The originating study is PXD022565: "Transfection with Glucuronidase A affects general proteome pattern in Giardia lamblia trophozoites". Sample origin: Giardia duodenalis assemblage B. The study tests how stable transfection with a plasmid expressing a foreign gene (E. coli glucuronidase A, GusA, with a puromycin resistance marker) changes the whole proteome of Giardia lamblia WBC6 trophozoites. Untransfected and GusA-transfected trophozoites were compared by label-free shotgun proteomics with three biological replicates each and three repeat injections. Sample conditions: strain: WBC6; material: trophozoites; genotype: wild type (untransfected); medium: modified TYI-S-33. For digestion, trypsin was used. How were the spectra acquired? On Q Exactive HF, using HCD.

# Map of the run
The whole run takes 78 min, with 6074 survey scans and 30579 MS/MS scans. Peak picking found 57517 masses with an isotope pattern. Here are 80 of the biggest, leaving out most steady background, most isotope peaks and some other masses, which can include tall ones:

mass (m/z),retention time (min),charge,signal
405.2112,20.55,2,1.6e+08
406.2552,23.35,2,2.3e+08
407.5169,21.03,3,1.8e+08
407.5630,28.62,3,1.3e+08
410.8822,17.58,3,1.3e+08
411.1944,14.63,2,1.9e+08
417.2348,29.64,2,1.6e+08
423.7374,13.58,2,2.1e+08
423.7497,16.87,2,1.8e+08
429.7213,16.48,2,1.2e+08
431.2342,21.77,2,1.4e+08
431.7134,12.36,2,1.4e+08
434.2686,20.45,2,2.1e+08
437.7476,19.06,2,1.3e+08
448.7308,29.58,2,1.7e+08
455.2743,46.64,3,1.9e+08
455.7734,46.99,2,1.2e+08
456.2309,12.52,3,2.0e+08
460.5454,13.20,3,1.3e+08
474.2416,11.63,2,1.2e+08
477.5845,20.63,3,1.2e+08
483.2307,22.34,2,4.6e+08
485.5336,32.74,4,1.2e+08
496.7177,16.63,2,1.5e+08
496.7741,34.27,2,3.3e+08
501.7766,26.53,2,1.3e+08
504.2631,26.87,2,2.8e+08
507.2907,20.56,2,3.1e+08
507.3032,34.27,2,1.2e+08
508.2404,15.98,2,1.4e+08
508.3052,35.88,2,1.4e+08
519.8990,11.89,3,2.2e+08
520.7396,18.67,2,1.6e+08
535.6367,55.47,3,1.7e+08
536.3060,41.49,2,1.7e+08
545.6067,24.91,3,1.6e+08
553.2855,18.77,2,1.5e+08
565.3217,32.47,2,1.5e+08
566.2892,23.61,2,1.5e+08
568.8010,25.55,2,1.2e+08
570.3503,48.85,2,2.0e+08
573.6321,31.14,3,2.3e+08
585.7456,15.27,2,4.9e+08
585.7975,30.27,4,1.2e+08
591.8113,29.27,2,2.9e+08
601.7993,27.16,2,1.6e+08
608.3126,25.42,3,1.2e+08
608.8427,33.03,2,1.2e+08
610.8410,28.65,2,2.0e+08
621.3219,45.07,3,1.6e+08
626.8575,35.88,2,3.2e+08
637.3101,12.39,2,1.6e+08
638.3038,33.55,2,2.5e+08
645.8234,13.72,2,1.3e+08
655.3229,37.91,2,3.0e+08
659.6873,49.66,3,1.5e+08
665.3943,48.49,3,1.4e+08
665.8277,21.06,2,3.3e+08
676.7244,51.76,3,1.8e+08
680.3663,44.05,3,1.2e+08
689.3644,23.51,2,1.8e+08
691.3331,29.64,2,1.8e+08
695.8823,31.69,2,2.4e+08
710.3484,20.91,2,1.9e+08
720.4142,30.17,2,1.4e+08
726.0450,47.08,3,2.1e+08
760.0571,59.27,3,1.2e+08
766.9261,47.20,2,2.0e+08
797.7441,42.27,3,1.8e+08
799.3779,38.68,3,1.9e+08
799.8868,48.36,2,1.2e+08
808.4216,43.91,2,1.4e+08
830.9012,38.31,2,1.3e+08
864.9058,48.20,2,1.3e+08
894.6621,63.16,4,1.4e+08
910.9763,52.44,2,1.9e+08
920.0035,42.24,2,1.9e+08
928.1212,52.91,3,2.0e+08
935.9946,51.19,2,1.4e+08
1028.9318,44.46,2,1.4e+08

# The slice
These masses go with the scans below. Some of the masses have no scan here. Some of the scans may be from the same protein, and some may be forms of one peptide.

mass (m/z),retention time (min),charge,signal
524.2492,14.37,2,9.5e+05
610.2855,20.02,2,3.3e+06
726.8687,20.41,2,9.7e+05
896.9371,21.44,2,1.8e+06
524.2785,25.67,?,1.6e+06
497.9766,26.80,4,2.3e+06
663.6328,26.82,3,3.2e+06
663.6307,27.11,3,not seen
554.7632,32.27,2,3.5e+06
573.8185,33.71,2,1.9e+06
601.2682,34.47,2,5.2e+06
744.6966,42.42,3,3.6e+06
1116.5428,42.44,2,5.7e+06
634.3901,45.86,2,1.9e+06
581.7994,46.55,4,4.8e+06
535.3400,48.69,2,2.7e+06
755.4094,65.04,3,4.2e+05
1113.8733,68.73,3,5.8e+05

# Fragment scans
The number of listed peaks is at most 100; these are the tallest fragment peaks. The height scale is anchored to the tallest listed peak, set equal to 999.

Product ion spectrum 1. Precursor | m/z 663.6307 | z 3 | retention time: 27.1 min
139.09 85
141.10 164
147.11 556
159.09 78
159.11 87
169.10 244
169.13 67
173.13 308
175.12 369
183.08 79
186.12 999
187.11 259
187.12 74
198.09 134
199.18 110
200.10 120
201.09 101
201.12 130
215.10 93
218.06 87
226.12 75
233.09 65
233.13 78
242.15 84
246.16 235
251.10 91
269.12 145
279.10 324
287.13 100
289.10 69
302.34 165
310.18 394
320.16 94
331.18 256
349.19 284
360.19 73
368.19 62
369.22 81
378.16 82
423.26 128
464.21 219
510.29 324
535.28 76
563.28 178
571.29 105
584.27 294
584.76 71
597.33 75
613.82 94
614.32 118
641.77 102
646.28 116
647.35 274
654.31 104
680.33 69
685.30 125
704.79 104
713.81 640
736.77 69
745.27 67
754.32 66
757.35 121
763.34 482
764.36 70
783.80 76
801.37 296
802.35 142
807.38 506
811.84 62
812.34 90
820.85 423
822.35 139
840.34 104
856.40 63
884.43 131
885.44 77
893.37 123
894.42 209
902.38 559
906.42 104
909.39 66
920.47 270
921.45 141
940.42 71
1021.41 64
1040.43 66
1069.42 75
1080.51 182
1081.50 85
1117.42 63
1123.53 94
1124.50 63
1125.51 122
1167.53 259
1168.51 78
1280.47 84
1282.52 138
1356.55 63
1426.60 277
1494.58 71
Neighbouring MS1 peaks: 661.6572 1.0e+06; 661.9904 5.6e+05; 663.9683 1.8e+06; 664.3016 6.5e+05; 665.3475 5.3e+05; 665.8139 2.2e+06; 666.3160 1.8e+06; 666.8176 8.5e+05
Candidates, best first:
1. GKYDVGSDSC(+57.02)IC(+57.02)HSLYK (confidence 99%)
Fragment ions: 147.11 y1+, 310.18 y2+, 423.26 y3+, 510.29 y4+, 647.35 y5+, 807.38 y6+, 920.47 y7+, 1080.51 y8+, 1167.53 y9+, 584.27 y9++, 641.77 y10++, 685.30 y11++, 1426.60 y12+, 713.81 y12++, 763.34 y13++, 820.85 y14++, 902.38 y15++, 186.12 b2+, 349.19 b3+, 464.21 b4+, 563.28 b5+, 822.35 b8+, 909.39 b9+, 1069.42 b10+, 704.79 y12-H2O++, 811.84 y14-H2O++, 812.34 y14-NH3++, 893.37 y15-H2O++, 169.10 b2-NH3+, 331.18 b3-H2O+, 173.13 int. SL-CO, 187.11 int. DV-CO, 201.12 int. SL, 215.10 int. DV, 251.10 int. YD-CO, 279.10 int. YD, 378.16 int. YDV

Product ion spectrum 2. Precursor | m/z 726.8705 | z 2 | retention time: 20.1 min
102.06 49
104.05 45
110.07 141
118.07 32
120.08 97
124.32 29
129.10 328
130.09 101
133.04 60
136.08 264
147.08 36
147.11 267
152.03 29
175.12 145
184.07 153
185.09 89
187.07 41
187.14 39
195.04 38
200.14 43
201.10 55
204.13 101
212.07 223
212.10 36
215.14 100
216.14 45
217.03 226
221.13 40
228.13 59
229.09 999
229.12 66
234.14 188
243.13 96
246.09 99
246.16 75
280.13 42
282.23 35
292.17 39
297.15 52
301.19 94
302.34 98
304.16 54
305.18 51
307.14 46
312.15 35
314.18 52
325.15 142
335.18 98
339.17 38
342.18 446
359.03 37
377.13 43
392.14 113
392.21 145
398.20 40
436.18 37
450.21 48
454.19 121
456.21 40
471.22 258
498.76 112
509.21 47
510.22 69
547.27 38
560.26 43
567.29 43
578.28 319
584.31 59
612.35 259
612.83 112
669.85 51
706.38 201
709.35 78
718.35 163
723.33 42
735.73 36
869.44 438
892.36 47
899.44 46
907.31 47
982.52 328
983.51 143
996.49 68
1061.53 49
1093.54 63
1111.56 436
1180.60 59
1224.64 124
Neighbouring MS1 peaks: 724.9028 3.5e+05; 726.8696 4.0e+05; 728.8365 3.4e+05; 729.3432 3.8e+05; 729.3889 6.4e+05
Candidates, best first:
1. NNLEIYKGESASK (confidence 99%)
Fragment ions: 147.11 y1+, 234.14 y2+, 305.18 y3+, 392.21 y4+, 578.28 y6+, 706.38 y7+, 869.44 y8+, 982.52 y9+, 1111.56 y10+, 1224.64 y11+, 612.83 y11++, 669.85 y12++, 229.09 b2+, 342.18 b3+, 471.22 b4+, 584.31 b5+, 1061.53 b9+, 129.10 y1-H2O+, 130.09 y1-NH3+, 216.14 y2-H2O+, 212.07 b2-NH3+, 325.15 b3-NH3+, 454.19 b4-NH3+, 201.10 a2+, 314.18 a3+, 718.35 p-NH3++, 187.07 int. GE, 200.14 int. NL-CO, 215.14 int. LE-CO, 228.13 int. NL, 243.13 int. LE, 292.17 int. YK, 102.06 E immonium, 136.08 Y immonium

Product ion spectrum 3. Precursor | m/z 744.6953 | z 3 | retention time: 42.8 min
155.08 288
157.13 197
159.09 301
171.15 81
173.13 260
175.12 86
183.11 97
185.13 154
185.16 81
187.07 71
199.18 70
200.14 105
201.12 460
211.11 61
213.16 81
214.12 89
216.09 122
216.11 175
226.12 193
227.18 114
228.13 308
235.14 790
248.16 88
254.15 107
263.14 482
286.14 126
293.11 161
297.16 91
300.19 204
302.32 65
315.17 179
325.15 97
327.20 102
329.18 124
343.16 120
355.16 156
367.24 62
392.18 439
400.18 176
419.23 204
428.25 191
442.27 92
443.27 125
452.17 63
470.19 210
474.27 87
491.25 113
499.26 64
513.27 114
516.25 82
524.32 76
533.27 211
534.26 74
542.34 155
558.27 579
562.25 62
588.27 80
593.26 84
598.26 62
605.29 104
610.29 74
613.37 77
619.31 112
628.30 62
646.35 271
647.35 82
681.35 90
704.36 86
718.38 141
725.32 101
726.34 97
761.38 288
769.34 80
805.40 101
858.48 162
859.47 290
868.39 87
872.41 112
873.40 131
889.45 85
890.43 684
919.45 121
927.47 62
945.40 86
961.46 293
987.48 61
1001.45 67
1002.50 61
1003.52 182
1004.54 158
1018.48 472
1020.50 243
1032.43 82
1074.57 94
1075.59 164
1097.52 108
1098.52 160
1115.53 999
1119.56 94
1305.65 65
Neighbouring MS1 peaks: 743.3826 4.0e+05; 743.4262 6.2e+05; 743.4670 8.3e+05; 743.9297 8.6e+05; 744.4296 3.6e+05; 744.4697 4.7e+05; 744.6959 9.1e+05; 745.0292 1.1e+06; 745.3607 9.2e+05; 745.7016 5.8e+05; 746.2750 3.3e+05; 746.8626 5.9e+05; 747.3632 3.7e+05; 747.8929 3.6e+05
Candidates, best first:
1. VYEVNLGDLNPGAEDLNGNTK (confidence 99%)
Fragment ions: 248.16 y2+, 419.23 y4+, 533.27 y5+, 646.35 y6+, 761.38 y7+, 961.46 y9+, 1018.48 y10+, 1115.53 y11+, 558.27 y11++, 263.14 b2+, 392.18 b3+, 491.25 b4+, 605.29 b5+, 718.38 b6+, 890.43 b8+, 1003.52 b9+, 315.17 y6-NH3++, 1001.45 y10-NH3+, 1097.52 y11-H2O+, 1098.52 y11-NH3+, 588.27 b5-NH3+, 872.41 b8-H2O+, 873.40 b8-NH3+, 235.14 a2+, 155.08 int. PG, 200.14 int. NL-CO, 214.12 int. VN, 226.12 int. PGA, 228.13 int. NL, 286.14 int. LGD, 293.11 int. YE, 325.15 int. EVN-H2O, 327.20 int. VNL, 343.16 int. EVN, 355.16 int. PGAE, 400.18 int. NLGD, 470.19 int. PGAED

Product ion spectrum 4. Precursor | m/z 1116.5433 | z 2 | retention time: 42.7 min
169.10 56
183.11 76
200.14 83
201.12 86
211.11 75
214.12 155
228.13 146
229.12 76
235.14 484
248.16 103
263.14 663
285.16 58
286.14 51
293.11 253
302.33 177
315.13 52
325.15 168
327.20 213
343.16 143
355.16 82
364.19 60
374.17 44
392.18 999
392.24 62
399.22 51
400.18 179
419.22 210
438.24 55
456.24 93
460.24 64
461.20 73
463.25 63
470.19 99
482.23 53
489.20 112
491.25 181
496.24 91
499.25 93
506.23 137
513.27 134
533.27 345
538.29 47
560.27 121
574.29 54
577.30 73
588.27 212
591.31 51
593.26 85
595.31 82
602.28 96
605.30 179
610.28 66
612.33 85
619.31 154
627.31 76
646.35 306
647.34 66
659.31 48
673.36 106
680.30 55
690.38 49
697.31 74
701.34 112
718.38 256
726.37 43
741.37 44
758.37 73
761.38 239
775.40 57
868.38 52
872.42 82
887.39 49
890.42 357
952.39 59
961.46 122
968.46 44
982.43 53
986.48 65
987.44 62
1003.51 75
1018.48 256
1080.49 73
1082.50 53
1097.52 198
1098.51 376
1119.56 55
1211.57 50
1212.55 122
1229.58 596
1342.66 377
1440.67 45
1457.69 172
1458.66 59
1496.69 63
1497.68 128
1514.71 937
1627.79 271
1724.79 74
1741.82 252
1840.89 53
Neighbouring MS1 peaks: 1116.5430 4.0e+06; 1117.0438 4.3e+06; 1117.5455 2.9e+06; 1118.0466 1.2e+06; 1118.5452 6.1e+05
Same neutral mass as scan 3, at another charge and at about the same time. Shared peaks include that scan's b9+, y2+, y4+, y5+, y6+, y7+, y9+ and y10+.
Candidates, best first:
1. VYEVNLGDLNPGAEDLNGNTK (confidence 99%)
Fragment ions: 248.16 y2+, 419.22 y4+, 533.27 y5+, 646.35 y6+, 761.38 y7+, 961.46 y9+, 1018.48 y10+, 1229.58 y12+, 1457.69 y14+, 1514.71 y15+, 1627.79 y16+, 1741.82 y17+, 1840.89 y18+, 263.14 b2+, 392.18 b3+, 491.25 b4+, 605.30 b5+, 718.38 b6+, 775.40 b7+, 890.42 b8+, 1003.51 b9+, 1342.66 b13+, 1097.52 y11-H2O+, 1098.51 y11-NH3+, 1211.57 y12-H2O+, 1212.55 y12-NH3+, 1440.67 y14-NH3+, 1496.69 y15-H2O+, 1497.68 y15-NH3+, 1724.79 y17-NH3+, 374.17 b3-H2O+, 588.27 b5-NH3+, 701.34 b6-NH3+, 758.37 b7-NH3+, 872.42 b8-H2O+, 986.48 b9-NH3+, 235.14 a2+, 364.19 a3+, 463.25 a4+, 577.30 a5+, 690.38 a6+, 200.14 int. NL-CO, 201.12 int. EV-CO, 211.11 int. EV-H2O, 214.12 int. VN, 228.13 int. NL, 229.12 int. EV, 285.16 int. NLG, 286.14 int. LGD, 293.11 int. YE, 325.15 int. EVN-H2O, 327.20 int. VNL, 343.16 int. EVN, 355.16 int. PGAE, 399.22 int. LGDL, 400.18 int. NLGD, 456.24 int. EVNL, 470.19 int. PGAED, 506.23 int. YEVN

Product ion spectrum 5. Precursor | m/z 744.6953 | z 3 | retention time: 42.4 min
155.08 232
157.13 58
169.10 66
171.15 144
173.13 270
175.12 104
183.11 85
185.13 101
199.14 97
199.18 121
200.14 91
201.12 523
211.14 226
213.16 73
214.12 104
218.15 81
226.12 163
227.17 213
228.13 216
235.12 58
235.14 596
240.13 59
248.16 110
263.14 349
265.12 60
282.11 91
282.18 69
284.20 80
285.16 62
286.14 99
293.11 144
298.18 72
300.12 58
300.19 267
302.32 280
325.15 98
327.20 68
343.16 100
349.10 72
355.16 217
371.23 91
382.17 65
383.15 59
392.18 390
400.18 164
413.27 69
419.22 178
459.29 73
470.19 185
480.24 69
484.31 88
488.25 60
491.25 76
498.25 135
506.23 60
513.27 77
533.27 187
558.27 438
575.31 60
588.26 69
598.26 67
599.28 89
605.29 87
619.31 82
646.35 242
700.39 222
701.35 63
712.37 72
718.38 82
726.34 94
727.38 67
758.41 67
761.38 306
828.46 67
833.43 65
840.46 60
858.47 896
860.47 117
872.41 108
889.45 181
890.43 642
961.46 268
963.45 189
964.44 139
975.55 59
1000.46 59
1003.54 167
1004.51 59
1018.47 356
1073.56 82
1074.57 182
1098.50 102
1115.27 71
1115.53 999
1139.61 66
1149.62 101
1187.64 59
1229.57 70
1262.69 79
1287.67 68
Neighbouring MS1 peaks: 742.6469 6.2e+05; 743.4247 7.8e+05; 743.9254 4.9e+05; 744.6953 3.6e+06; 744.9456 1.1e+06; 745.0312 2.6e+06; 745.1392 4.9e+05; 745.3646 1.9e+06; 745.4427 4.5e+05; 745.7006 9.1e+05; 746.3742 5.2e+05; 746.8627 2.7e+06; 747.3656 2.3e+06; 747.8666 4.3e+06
Same precursor as scan 3 and at about the same time. Recurring here: scan 3's y4+, y5+, y6+, y7+, y9+, y10+, y11+ and y11++.
Candidates, best first:
1. VYEVNLGDLNPGAEDLNGNTK (confidence 99%)
Fragment ions: 248.16 y2+, 419.22 y4+, 533.27 y5+, 646.35 y6+, 761.38 y7+, 961.46 y9+, 1018.47 y10+, 1115.53 y11+, 558.27 y11++, 1229.57 y12+, 263.14 b2+, 392.18 b3+, 491.25 b4+, 605.29 b5+, 718.38 b6+, 890.43 b8+, 1000.46 y10-H2O+, 1098.50 y11-NH3+, 588.26 b5-NH3+, 701.35 b6-NH3+, 872.41 b8-H2O+, 235.14 a2+, 226.12 int. PGA, 285.16 int. NLG, 286.14 int. LGD, 325.15 int. EVN-H2O, 327.20 int. VNL, 343.16 int. EVN, 355.16 int. PGAE, 400.18 int. NLGD, 470.19 int. PGAED
Probably mixed in: TVVIALGGNAMLQAK, charge 2, m/z 743.43; its peaks: 201.12 b2+, 218.15 y2+, 300.19 b3+, 413.27 b4+, 459.29 y4+, 484.31 b5+, 889.45 y9+

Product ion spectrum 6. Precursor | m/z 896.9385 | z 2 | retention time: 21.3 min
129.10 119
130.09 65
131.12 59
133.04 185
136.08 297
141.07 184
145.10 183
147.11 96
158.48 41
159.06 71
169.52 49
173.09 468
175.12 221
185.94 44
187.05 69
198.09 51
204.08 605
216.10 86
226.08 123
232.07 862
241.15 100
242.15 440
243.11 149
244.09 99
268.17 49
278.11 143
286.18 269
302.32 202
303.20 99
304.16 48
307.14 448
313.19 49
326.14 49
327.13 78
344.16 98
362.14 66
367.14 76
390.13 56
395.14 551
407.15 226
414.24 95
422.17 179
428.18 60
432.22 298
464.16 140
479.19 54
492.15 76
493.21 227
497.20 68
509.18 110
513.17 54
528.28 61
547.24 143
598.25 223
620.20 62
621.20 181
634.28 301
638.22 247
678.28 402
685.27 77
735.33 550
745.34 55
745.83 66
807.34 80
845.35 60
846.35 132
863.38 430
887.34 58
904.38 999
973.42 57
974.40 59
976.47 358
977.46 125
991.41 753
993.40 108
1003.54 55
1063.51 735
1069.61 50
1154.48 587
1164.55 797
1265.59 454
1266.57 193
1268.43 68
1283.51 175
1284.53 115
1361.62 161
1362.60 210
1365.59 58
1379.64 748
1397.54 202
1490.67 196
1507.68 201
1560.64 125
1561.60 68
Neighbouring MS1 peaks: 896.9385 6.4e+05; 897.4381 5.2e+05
Candidates, best first:
1. TAIQNTTSLQTSDQER (confidence 99%)
Fragment ions: 175.12 y1+, 304.16 y2+, 432.22 y3+, 547.24 y4+, 634.28 y5+, 735.33 y6+, 863.38 y7+, 976.47 y8+, 1063.51 y9+, 1164.55 y10+, 1265.59 y11+, 1379.64 y12+, 1507.68 y13+, 173.09 b2+, 286.18 b3+, 414.24 b4+, 528.28 b5+, 846.35 y7-NH3+, 1361.62 y12-H2O+, 1362.60 y12-NH3+, 1490.67 y13-NH3+, 745.34 y13-H2O++, 745.83 y13-NH3++, 268.17 b3-H2O+, 145.10 a2+, 313.19 int. AIQ, 326.14 int. QNT-H2O, 344.16 int. QNT

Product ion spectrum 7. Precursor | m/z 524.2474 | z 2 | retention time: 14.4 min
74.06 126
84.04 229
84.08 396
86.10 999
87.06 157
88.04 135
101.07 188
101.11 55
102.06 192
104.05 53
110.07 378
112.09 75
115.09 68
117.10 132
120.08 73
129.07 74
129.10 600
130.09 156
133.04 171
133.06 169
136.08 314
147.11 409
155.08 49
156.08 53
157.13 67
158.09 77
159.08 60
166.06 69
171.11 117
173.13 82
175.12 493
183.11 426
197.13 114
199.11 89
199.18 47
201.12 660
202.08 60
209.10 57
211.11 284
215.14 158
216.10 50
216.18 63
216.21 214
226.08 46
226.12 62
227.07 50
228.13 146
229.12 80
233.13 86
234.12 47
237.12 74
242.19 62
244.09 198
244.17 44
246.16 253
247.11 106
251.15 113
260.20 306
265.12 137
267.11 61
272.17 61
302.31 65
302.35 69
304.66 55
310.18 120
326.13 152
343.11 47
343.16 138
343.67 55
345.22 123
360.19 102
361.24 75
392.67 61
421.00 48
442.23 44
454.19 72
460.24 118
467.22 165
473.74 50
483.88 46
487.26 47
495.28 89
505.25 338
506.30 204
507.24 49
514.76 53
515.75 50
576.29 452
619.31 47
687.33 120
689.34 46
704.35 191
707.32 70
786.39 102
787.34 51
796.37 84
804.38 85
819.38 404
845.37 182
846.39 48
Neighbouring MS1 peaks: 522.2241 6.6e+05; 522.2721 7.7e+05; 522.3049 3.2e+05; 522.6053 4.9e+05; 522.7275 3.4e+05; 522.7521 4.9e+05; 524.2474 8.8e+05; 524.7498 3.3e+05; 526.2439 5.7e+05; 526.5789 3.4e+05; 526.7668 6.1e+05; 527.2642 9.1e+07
Candidates, best first:
1. EVDQAC(+57.02)VAR (confidence 99%)
Fragment ions: 175.12 y1+, 246.16 y2+, 345.22 y3+, 505.25 y4+, 576.29 y5+, 704.35 y6+, 819.38 y7+, 229.12 b2+, 158.09 y1-NH3+, 687.33 y6-NH3+, 211.11 b2-H2O+, 326.13 b3-H2O+, 454.19 b4-H2O+, 102.06 a1+, 201.12 a2+, 343.16 int. VDQ, 84.04 E-H2O immonium, 88.04 D immonium, 101.07 Q immonium, 112.09 R-NH3 immonium, 133.04 C(cam) immonium

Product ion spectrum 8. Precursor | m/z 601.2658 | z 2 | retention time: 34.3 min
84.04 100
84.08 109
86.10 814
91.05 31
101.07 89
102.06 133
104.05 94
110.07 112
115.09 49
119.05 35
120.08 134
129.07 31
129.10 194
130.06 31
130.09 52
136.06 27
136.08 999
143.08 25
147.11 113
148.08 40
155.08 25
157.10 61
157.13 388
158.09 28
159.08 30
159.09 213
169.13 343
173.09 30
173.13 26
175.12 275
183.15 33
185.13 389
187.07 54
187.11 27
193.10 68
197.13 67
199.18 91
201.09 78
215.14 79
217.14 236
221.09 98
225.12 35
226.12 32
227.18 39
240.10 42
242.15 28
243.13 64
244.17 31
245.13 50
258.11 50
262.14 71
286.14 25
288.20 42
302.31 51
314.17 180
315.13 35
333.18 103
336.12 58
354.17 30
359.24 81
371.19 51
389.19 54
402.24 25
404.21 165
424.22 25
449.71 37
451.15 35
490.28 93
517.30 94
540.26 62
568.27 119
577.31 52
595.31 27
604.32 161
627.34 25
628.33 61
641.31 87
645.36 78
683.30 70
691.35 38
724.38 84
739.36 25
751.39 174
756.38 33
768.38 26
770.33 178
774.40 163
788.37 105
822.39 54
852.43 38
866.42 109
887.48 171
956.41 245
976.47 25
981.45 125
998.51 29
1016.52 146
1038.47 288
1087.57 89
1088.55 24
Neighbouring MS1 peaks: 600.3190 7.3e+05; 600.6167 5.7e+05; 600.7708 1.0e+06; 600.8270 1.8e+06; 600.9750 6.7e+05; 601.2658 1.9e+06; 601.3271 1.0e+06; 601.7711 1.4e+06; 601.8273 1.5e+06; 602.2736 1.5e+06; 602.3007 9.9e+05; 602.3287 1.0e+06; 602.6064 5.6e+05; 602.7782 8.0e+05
Candidates, best first:
1. YGDDFNMALR (confidence 90%)
Fragment ions: 175.12 y1+, 288.20 y2+, 359.24 y3+, 490.28 y4+, 604.32 y5+, 751.39 y6+, 866.42 y7+, 981.45 y8+, 1038.47 y9+, 221.09 b2+, 336.12 b3+, 451.15 b4+, 158.09 y1-NH3+, 193.10 a2+, 86.10 L/I immonium, 104.05 M immonium, 120.08 F immonium, 136.08 Y immonium
Probably mixed in: LAELEQLAADK, charge 2, m/z 600.83; its peaks: 147.11 y1+, 185.13 b2+, 262.14 y2+, 314.17 b3+, 333.18 y3+, 404.21 y4+, 517.30 y5+, 645.36 y6+, 774.40 y7+, 887.48 y8+, 1016.52 y9+, 1087.57 y10+

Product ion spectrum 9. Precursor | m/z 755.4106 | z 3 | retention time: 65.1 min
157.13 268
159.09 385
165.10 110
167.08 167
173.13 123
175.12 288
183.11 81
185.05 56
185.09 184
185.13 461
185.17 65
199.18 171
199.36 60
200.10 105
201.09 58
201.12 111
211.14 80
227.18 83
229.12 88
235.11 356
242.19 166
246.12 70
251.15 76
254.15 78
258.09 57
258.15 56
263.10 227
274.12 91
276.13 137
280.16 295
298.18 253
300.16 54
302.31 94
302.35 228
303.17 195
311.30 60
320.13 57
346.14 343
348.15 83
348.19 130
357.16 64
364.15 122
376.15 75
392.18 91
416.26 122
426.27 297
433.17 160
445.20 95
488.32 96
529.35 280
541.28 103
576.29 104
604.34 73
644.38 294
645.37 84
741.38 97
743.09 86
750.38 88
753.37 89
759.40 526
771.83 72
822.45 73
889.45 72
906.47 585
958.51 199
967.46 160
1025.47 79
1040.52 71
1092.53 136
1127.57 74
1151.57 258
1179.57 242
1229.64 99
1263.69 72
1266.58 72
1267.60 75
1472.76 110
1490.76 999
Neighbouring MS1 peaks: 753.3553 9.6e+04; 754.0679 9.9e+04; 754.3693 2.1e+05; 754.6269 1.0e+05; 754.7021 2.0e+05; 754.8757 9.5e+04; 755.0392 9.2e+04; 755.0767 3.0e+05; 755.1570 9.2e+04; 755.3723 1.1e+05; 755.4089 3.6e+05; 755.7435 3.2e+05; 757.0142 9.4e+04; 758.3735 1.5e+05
Candidates, best first:
1. LAYPSLKPLTSWFDDLIQR picked at isotope +1 (confidence 99%)
From: Dynein heavy chain (QR46_0976, A0A132NY50)
Fragment ions: 175.12 y1+, 303.17 y2+, 416.26 y3+, 529.35 y4+, 644.38 y5+, 759.40 y6+, 906.47 y7+, 1092.53 y8+, 1179.57 y9+, 1490.76 y12+, 958.51 y16++, 185.13 b2+, 348.19 b3+, 645.37 b6+, 741.38 y6-H2O+, 889.45 y7-NH3+, 1472.76 y12-H2O+, 157.13 a2+, 167.08 int. PS-H2O, 173.13 int. SL-CO, 183.11 int. SL-H2O, 185.09 int. PS, 199.18 int. LI-CO, 201.12 int. SL, 211.14 int. PL, 227.18 int. LI, 229.12 int. DL, 235.11 int. AY, 242.19 int. LK, 246.12 int. SW-CO, 263.10 int. FD, 274.12 int. SW, 280.16 int. PSL-H2O, 298.18 int. PSL, 426.27 int. PSLK, 159.09 W immonium

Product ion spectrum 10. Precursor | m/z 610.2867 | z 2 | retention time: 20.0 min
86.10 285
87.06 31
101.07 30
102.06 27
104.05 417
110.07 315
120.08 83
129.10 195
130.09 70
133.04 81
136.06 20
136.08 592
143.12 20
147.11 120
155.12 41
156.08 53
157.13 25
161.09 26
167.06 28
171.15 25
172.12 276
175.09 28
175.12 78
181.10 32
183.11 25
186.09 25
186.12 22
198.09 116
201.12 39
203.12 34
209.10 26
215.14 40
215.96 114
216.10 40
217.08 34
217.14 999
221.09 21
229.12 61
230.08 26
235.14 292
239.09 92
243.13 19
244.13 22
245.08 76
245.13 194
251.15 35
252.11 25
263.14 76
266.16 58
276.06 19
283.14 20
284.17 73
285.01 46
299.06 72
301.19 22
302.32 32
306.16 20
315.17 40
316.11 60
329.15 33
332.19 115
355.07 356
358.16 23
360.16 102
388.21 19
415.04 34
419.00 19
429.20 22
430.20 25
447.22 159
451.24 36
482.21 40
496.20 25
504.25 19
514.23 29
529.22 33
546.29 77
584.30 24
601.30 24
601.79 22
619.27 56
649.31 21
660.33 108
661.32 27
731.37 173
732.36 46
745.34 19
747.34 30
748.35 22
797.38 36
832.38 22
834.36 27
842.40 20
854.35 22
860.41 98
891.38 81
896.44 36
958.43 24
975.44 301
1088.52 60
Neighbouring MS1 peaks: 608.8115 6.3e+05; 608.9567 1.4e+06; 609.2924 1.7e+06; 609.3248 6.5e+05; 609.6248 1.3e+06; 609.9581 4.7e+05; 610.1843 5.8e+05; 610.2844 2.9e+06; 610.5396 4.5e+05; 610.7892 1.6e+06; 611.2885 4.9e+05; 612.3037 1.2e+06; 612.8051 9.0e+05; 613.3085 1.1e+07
Candidates, best first:
1. MLDEANVDNAK (confidence 99%)
Fragment ions: 147.11 y1+, 332.19 y3+, 447.22 y4+, 660.33 y6+, 731.37 y7+, 860.41 y8+, 975.44 y9+, 1088.52 y10+, 245.13 b2+, 360.16 b3+, 129.10 y1-H2O+, 130.09 y1-NH3+, 201.12 y2-NH3+, 315.17 y3-NH3+, 842.40 y8-H2O+, 217.14 a2+, 186.09 int. AN, 217.08 int. DE-CO, 229.12 int. LD, 230.08 int. DN, 245.08 int. DE, 316.11 int. DEA, 329.15 int. NVD, 358.16 int. LDE, 86.10 L/I immonium, 87.06 N immonium, 102.06 E immonium, 104.05 M immonium

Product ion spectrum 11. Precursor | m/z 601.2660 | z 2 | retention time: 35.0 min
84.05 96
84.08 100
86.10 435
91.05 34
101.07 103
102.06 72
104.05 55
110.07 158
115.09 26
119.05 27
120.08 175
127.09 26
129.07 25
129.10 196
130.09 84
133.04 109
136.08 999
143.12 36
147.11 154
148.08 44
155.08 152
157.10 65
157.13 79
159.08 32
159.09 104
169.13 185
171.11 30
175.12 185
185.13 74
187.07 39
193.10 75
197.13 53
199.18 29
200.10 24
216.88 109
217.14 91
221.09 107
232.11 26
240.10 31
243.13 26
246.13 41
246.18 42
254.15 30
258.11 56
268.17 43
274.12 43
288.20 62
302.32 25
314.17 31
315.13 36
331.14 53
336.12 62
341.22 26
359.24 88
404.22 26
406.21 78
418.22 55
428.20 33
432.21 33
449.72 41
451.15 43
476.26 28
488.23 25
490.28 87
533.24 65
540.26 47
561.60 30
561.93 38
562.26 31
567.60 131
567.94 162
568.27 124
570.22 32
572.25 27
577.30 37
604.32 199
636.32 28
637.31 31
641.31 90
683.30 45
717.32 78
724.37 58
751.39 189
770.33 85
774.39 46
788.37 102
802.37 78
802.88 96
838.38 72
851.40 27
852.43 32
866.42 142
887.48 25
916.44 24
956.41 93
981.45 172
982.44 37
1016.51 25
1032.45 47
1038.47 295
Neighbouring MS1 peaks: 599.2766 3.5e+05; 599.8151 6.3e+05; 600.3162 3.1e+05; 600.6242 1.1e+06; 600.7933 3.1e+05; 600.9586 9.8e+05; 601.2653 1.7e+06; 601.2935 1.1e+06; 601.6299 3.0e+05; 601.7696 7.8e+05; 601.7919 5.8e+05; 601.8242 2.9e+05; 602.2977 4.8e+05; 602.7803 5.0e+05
The same precursor as scan 8. Recurring here: that scan's y2+, y3+, y4+, y5+, y6+, y7+, y8+ and y9+.
Candidates, best first:
1. YGDDFNMALR (confidence 90%)
Fragment ions: 175.12 y1+, 288.20 y2+, 359.24 y3+, 490.28 y4+, 604.32 y5+, 751.39 y6+, 866.42 y7+, 981.45 y8+, 1038.47 y9+, 221.09 b2+, 336.12 b3+, 451.15 b4+, 193.10 a2+, 157.13 int. AL-CO, 185.13 int. AL, 86.10 L/I immonium, 104.05 M immonium, 120.08 F immonium, 136.08 Y immonium
Probably mixed in: VPGIC(+57.02)LQGHSDMVC(+57.02)VK, charge 3, m/z 600.62; its peaks: 147.11 y1+, 197.13 b2+, 246.18 y2+, 254.15 b3+, 406.21 y3+, 636.32 y5+, 838.38 y7+, 1032.45 y9+

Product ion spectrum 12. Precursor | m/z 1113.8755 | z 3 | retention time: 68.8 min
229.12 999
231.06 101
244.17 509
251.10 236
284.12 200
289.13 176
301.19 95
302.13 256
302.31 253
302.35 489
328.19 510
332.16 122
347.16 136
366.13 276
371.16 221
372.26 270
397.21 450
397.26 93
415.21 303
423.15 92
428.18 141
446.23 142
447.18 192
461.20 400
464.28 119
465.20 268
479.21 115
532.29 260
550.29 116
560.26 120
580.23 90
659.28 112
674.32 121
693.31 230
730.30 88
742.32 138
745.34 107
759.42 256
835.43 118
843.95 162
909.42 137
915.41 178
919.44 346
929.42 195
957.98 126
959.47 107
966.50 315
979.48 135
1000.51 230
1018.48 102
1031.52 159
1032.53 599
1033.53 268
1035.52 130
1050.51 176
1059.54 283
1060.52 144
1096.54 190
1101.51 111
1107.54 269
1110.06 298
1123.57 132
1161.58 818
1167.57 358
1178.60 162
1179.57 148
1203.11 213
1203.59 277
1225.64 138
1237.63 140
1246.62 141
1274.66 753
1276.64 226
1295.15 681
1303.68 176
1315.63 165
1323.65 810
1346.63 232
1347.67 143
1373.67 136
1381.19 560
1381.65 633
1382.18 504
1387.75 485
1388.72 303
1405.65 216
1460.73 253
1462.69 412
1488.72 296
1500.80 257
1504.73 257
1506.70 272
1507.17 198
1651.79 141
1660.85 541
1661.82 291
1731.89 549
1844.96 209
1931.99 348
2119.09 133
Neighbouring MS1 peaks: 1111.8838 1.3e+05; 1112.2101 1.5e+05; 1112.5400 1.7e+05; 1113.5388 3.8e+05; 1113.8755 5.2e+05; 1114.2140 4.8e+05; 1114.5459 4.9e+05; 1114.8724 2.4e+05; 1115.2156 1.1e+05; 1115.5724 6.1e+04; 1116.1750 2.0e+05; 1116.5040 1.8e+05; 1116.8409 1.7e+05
Candidates, best first:
1. IDVSYDGPSADTWSLAC(+57.02)LLLELC(+57.02)NLC(+57.02)KPK picked at isotope +1 (confidence 99%)
Fragment ions: 244.17 y2+, 372.26 y3+, 532.29 y4+, 759.42 y6+, 919.44 y7+, 1032.53 y8+, 1161.58 y9+, 1274.66 y10+, 1387.75 y11+, 1500.80 y12+, 1660.85 y13+, 1731.89 y14+, 1844.96 y15+, 1931.99 y16+, 966.50 y16++, 1059.54 y17++, 1110.06 y18++, 1167.57 y19++, 1203.11 y20++, 1246.62 y21++, 1295.15 y22++, 1323.65 y23++, 1381.19 y24++, 1462.69 y25++, 229.12 b2+, 328.19 b3+, 415.21 b4+, 693.31 b6+, 957.98 y16-NH3++, 1237.63 y21-H2O++, 397.21 b4-H2O+, 560.26 b5-H2O+, 1107.54 p-H2O+++, 251.10 int. SY, 284.12 int. DVS-H2O, 289.13 int. C(+57.02)K, 302.13 int. DVS, 366.13 int. SYD, 371.16 int. PSAD, 423.15 int. SYDG, 465.20 int. DVSY

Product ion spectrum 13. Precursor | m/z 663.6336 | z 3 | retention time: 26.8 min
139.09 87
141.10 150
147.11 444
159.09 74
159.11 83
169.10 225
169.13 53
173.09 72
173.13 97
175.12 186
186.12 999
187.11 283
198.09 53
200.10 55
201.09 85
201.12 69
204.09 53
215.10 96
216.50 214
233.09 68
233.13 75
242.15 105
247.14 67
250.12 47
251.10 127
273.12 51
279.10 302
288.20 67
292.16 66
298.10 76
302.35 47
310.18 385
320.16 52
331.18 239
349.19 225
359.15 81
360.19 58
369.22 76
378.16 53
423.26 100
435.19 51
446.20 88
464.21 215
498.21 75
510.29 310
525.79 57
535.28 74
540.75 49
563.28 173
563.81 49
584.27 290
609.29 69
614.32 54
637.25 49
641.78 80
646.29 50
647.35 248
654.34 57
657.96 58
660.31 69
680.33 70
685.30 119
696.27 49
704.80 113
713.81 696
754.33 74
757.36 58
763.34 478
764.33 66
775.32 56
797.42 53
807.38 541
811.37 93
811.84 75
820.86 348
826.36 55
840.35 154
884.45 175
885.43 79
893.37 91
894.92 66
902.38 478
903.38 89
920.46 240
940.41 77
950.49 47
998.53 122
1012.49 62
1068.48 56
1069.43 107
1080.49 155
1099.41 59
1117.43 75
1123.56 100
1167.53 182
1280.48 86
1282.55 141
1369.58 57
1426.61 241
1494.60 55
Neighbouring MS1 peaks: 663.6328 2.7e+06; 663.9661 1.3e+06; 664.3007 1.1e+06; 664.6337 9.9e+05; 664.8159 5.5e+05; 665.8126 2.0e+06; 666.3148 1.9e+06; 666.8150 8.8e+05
Same precursor as scan 1 and at about the same time. Recurring here: that scan's y9++, y10++, y11++, y12+, y12++, y13++, y14++ and y15++.
Candidates, best first:
1. GKYDVGSDSC(+57.02)IC(+57.02)HSLYK (confidence 99%)
Fragment ions: 147.11 y1+, 310.18 y2+, 423.26 y3+, 510.29 y4+, 647.35 y5+, 807.38 y6+, 920.46 y7+, 1080.49 y8+, 540.75 y8++, 1167.53 y9+, 584.27 y9++, 1282.55 y10+, 641.78 y10++, 1369.58 y11+, 685.30 y11++, 1426.61 y12+, 713.81 y12++, 763.34 y13++, 820.86 y14++, 902.38 y15++, 186.12 b2+, 349.19 b3+, 464.21 b4+, 563.28 b5+, 1069.43 b10+, 840.35 b15++, 292.16 y2-H2O+, 704.80 y12-H2O++, 754.33 y13-H2O++, 811.84 y14-H2O++, 893.37 y15-H2O++, 169.10 b2-NH3+, 331.18 b3-H2O+, 446.20 b4-H2O+, 657.96 p-NH3+++, 173.13 int. SL-CO, 187.11 int. DV-CO, 201.12 int. SL, 215.10 int. DV, 251.10 int. YD-CO, 279.10 int. YD, 298.10 int. C(+57.02)H, 359.15 int. DVGS, 378.16 int. YDV, 435.19 int. YDVG, 498.21 int. IC(+57.02)HS

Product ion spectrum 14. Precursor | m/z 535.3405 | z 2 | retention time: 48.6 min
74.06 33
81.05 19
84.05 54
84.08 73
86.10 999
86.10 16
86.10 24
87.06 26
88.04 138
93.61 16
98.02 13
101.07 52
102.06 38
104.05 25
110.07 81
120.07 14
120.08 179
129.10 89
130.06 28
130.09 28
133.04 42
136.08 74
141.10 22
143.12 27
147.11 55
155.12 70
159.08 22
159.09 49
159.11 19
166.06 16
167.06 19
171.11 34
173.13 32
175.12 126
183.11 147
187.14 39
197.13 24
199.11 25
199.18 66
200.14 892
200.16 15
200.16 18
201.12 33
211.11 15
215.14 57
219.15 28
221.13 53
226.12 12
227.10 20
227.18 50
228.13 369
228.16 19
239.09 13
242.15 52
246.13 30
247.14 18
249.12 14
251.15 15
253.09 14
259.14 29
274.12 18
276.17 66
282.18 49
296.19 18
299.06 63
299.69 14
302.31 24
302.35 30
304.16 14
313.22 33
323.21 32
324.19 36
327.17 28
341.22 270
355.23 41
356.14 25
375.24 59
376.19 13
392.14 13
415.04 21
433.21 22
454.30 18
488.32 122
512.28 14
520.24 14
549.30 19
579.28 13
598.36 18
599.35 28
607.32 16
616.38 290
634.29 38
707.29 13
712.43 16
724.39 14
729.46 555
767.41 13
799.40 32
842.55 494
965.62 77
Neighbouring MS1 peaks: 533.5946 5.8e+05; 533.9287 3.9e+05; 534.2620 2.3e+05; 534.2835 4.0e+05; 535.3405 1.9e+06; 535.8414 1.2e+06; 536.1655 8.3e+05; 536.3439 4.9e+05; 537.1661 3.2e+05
Candidates, best first:
1. NLLLQLVTR (confidence 99%)
Fragment ions: 175.12 y1+, 276.17 y2+, 375.24 y3+, 488.32 y4+, 616.38 y5+, 729.46 y6+, 842.55 y7+, 228.13 b2+, 341.22 b3+, 454.30 b4+, 259.14 y2-NH3+, 598.36 y5-H2O+, 599.35 y5-NH3+, 299.69 y5-H2O++, 712.43 y6-NH3+, 211.11 b2-NH3+, 323.21 b3-H2O+, 324.19 b3-NH3+, 87.06 a1+, 200.14 a2+, 313.22 a3+, 173.13 int. VT-CO, 183.11 int. VT-H2O, 199.18 int. LL-CO, 201.12 int. VT, 227.18 int. LL, 242.15 int. LQ, 355.23 int. LLQ, 74.06 T immonium, 84.05 Q-NH3 immonium, 86.10 L/I immonium, 101.07 Q immonium

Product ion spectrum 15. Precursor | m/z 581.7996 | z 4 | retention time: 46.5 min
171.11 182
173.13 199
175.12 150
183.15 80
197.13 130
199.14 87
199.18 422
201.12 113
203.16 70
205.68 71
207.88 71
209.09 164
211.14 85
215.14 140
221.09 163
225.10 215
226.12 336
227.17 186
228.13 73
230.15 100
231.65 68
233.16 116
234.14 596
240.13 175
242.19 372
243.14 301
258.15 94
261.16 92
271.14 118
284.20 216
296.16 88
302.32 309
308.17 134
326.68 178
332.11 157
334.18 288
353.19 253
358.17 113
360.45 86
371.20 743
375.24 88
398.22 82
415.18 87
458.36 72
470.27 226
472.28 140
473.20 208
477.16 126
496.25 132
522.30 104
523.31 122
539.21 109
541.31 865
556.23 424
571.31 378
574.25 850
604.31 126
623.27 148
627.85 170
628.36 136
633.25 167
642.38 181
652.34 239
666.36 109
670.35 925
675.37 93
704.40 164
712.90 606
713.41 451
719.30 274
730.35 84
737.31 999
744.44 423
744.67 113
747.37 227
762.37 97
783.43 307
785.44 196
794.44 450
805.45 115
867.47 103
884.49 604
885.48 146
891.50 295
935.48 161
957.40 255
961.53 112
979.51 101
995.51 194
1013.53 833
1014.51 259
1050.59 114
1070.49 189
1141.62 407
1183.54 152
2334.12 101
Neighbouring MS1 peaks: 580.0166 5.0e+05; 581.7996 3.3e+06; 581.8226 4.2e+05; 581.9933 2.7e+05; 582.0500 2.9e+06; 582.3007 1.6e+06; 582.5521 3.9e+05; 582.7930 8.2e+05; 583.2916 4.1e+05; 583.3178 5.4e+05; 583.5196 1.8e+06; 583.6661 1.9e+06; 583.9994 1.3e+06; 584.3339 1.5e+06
Candidates, best first:
1. NKDDTYYGIIKETIEAVHSK (confidence 99%)
Fragment ions: 234.14 y2+, 371.20 y3+, 470.27 y4+, 541.31 y5+, 670.35 y6+, 783.43 y7+, 884.49 y8+, 1013.53 y9+, 1141.62 y10+, 571.31 y10++, 627.85 y11++, 712.90 y13++, 794.44 y14++, 243.14 b2+, 358.17 b3+, 473.20 b4+, 574.25 b5+, 737.31 b6+, 957.40 b8+, 1070.49 b9+, 1183.54 b10+, 353.19 y3-H2O+, 523.31 y5-H2O+, 652.34 y6-H2O+, 326.68 y6-H2O++, 995.51 y9-H2O+, 704.40 y13-NH3++, 785.44 y14-H2O++, 226.12 b2-NH3+, 556.23 b5-H2O+, 719.30 b6-H2O+, 762.37 b13-H2O++, 171.11 int. GI, 197.13 int. TI-H2O, 199.18 int. II-CO, 215.14 int. TI, 221.09 int. YG, 225.10 int. HS, 227.17 int. II, 230.15 int. KE-CO, 240.13 int. KE-H2O, 242.19 int. IK, 258.15 int. KE, 284.20 int. GII, 308.17 int. AVH, 332.11 int. DDT, 334.18 int. YGI, 472.28 int. IKET

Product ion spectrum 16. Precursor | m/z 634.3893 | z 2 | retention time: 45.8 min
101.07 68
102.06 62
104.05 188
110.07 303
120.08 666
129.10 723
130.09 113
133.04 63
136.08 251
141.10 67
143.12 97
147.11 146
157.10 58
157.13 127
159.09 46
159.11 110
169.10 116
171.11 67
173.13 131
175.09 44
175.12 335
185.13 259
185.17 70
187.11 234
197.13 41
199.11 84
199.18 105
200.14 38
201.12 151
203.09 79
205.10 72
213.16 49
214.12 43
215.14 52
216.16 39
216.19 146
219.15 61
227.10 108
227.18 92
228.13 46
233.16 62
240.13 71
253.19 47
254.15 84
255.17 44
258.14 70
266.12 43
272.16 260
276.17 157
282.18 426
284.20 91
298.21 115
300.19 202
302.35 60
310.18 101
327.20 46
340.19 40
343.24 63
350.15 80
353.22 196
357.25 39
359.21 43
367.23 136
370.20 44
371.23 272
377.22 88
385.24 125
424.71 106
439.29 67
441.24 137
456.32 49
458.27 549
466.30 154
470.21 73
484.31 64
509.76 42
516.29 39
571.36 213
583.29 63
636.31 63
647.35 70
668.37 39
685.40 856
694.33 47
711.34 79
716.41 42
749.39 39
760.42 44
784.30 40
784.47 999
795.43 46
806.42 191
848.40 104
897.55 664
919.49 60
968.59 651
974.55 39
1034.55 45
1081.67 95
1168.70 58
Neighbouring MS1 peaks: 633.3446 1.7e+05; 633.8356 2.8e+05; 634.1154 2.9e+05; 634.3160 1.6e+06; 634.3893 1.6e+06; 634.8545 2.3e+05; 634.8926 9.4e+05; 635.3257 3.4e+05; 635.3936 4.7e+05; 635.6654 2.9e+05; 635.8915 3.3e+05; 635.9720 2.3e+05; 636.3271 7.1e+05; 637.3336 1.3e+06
Candidates, best first:
1. VSIALVNLPSVR (confidence 99%)
Fragment ions: 175.12 y1+, 458.27 y4+, 571.36 y5+, 685.40 y6+, 784.47 y7+, 897.55 y8+, 968.59 y9+, 1081.67 y10+, 1168.70 y11+, 187.11 b2+, 300.19 b3+, 371.23 b4+, 484.31 b5+, 441.24 y4-NH3+, 668.37 y6-NH3+, 169.10 b2-H2O+, 282.18 b3-H2O+, 353.22 b4-H2O+, 466.30 b5-H2O+, 159.11 a2+, 343.24 a4+, 456.32 a5+, 157.13 int. IA-CO, 173.13 int. SI-CO, 185.13 int. IA, 185.17 int. LV-CO, 200.14 int. NL-CO, 201.12 int. SI, 213.16 int. LV, 214.12 int. VN, 228.13 int. NL, 254.15 int. SIA-H2O, 272.16 int. SIA, 284.20 int. ALV, 298.21 int. IAL, 327.20 int. LVN, 385.24 int. SIAL

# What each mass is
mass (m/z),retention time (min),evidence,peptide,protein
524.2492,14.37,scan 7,EVDQAC(+57.02)VAR,-
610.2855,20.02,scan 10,MLDEANVDNAK,-
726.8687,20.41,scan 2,NNLEIYKGESASK,-
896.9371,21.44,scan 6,TAIQNTTSLQTSDQER,-
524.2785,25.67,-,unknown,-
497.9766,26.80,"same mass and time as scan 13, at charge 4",GKYDVGSDSC(+57.02)IC(+57.02)HSLYK,-
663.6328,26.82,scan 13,GKYDVGSDSC(+57.02)IC(+57.02)HSLYK,-
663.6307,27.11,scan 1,GKYDVGSDSC(+57.02)IC(+57.02)HSLYK,-
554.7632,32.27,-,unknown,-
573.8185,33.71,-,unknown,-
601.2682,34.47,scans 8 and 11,YGDDFNMALR,-
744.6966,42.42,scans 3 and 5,VYEVNLGDLNPGAEDLNGNTK,-
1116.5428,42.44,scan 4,VYEVNLGDLNPGAEDLNGNTK,-
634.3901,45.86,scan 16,VSIALVNLPSVR,-
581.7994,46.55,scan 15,NKDDTYYGIIKETIEAVHSK,-
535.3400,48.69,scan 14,NLLLQLVTR,-
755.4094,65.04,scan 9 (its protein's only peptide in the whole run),LAYPSLKPLTSWFDDLIQR picked at isotope +1,Dynein heavy chain (A0A132NY50) (rests on one peptide)
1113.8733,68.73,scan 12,IDVSYDGPSADTWSLAC(+57.02)LLLELC(+57.02)NLC(+57.02)KPK picked at isotope +1,-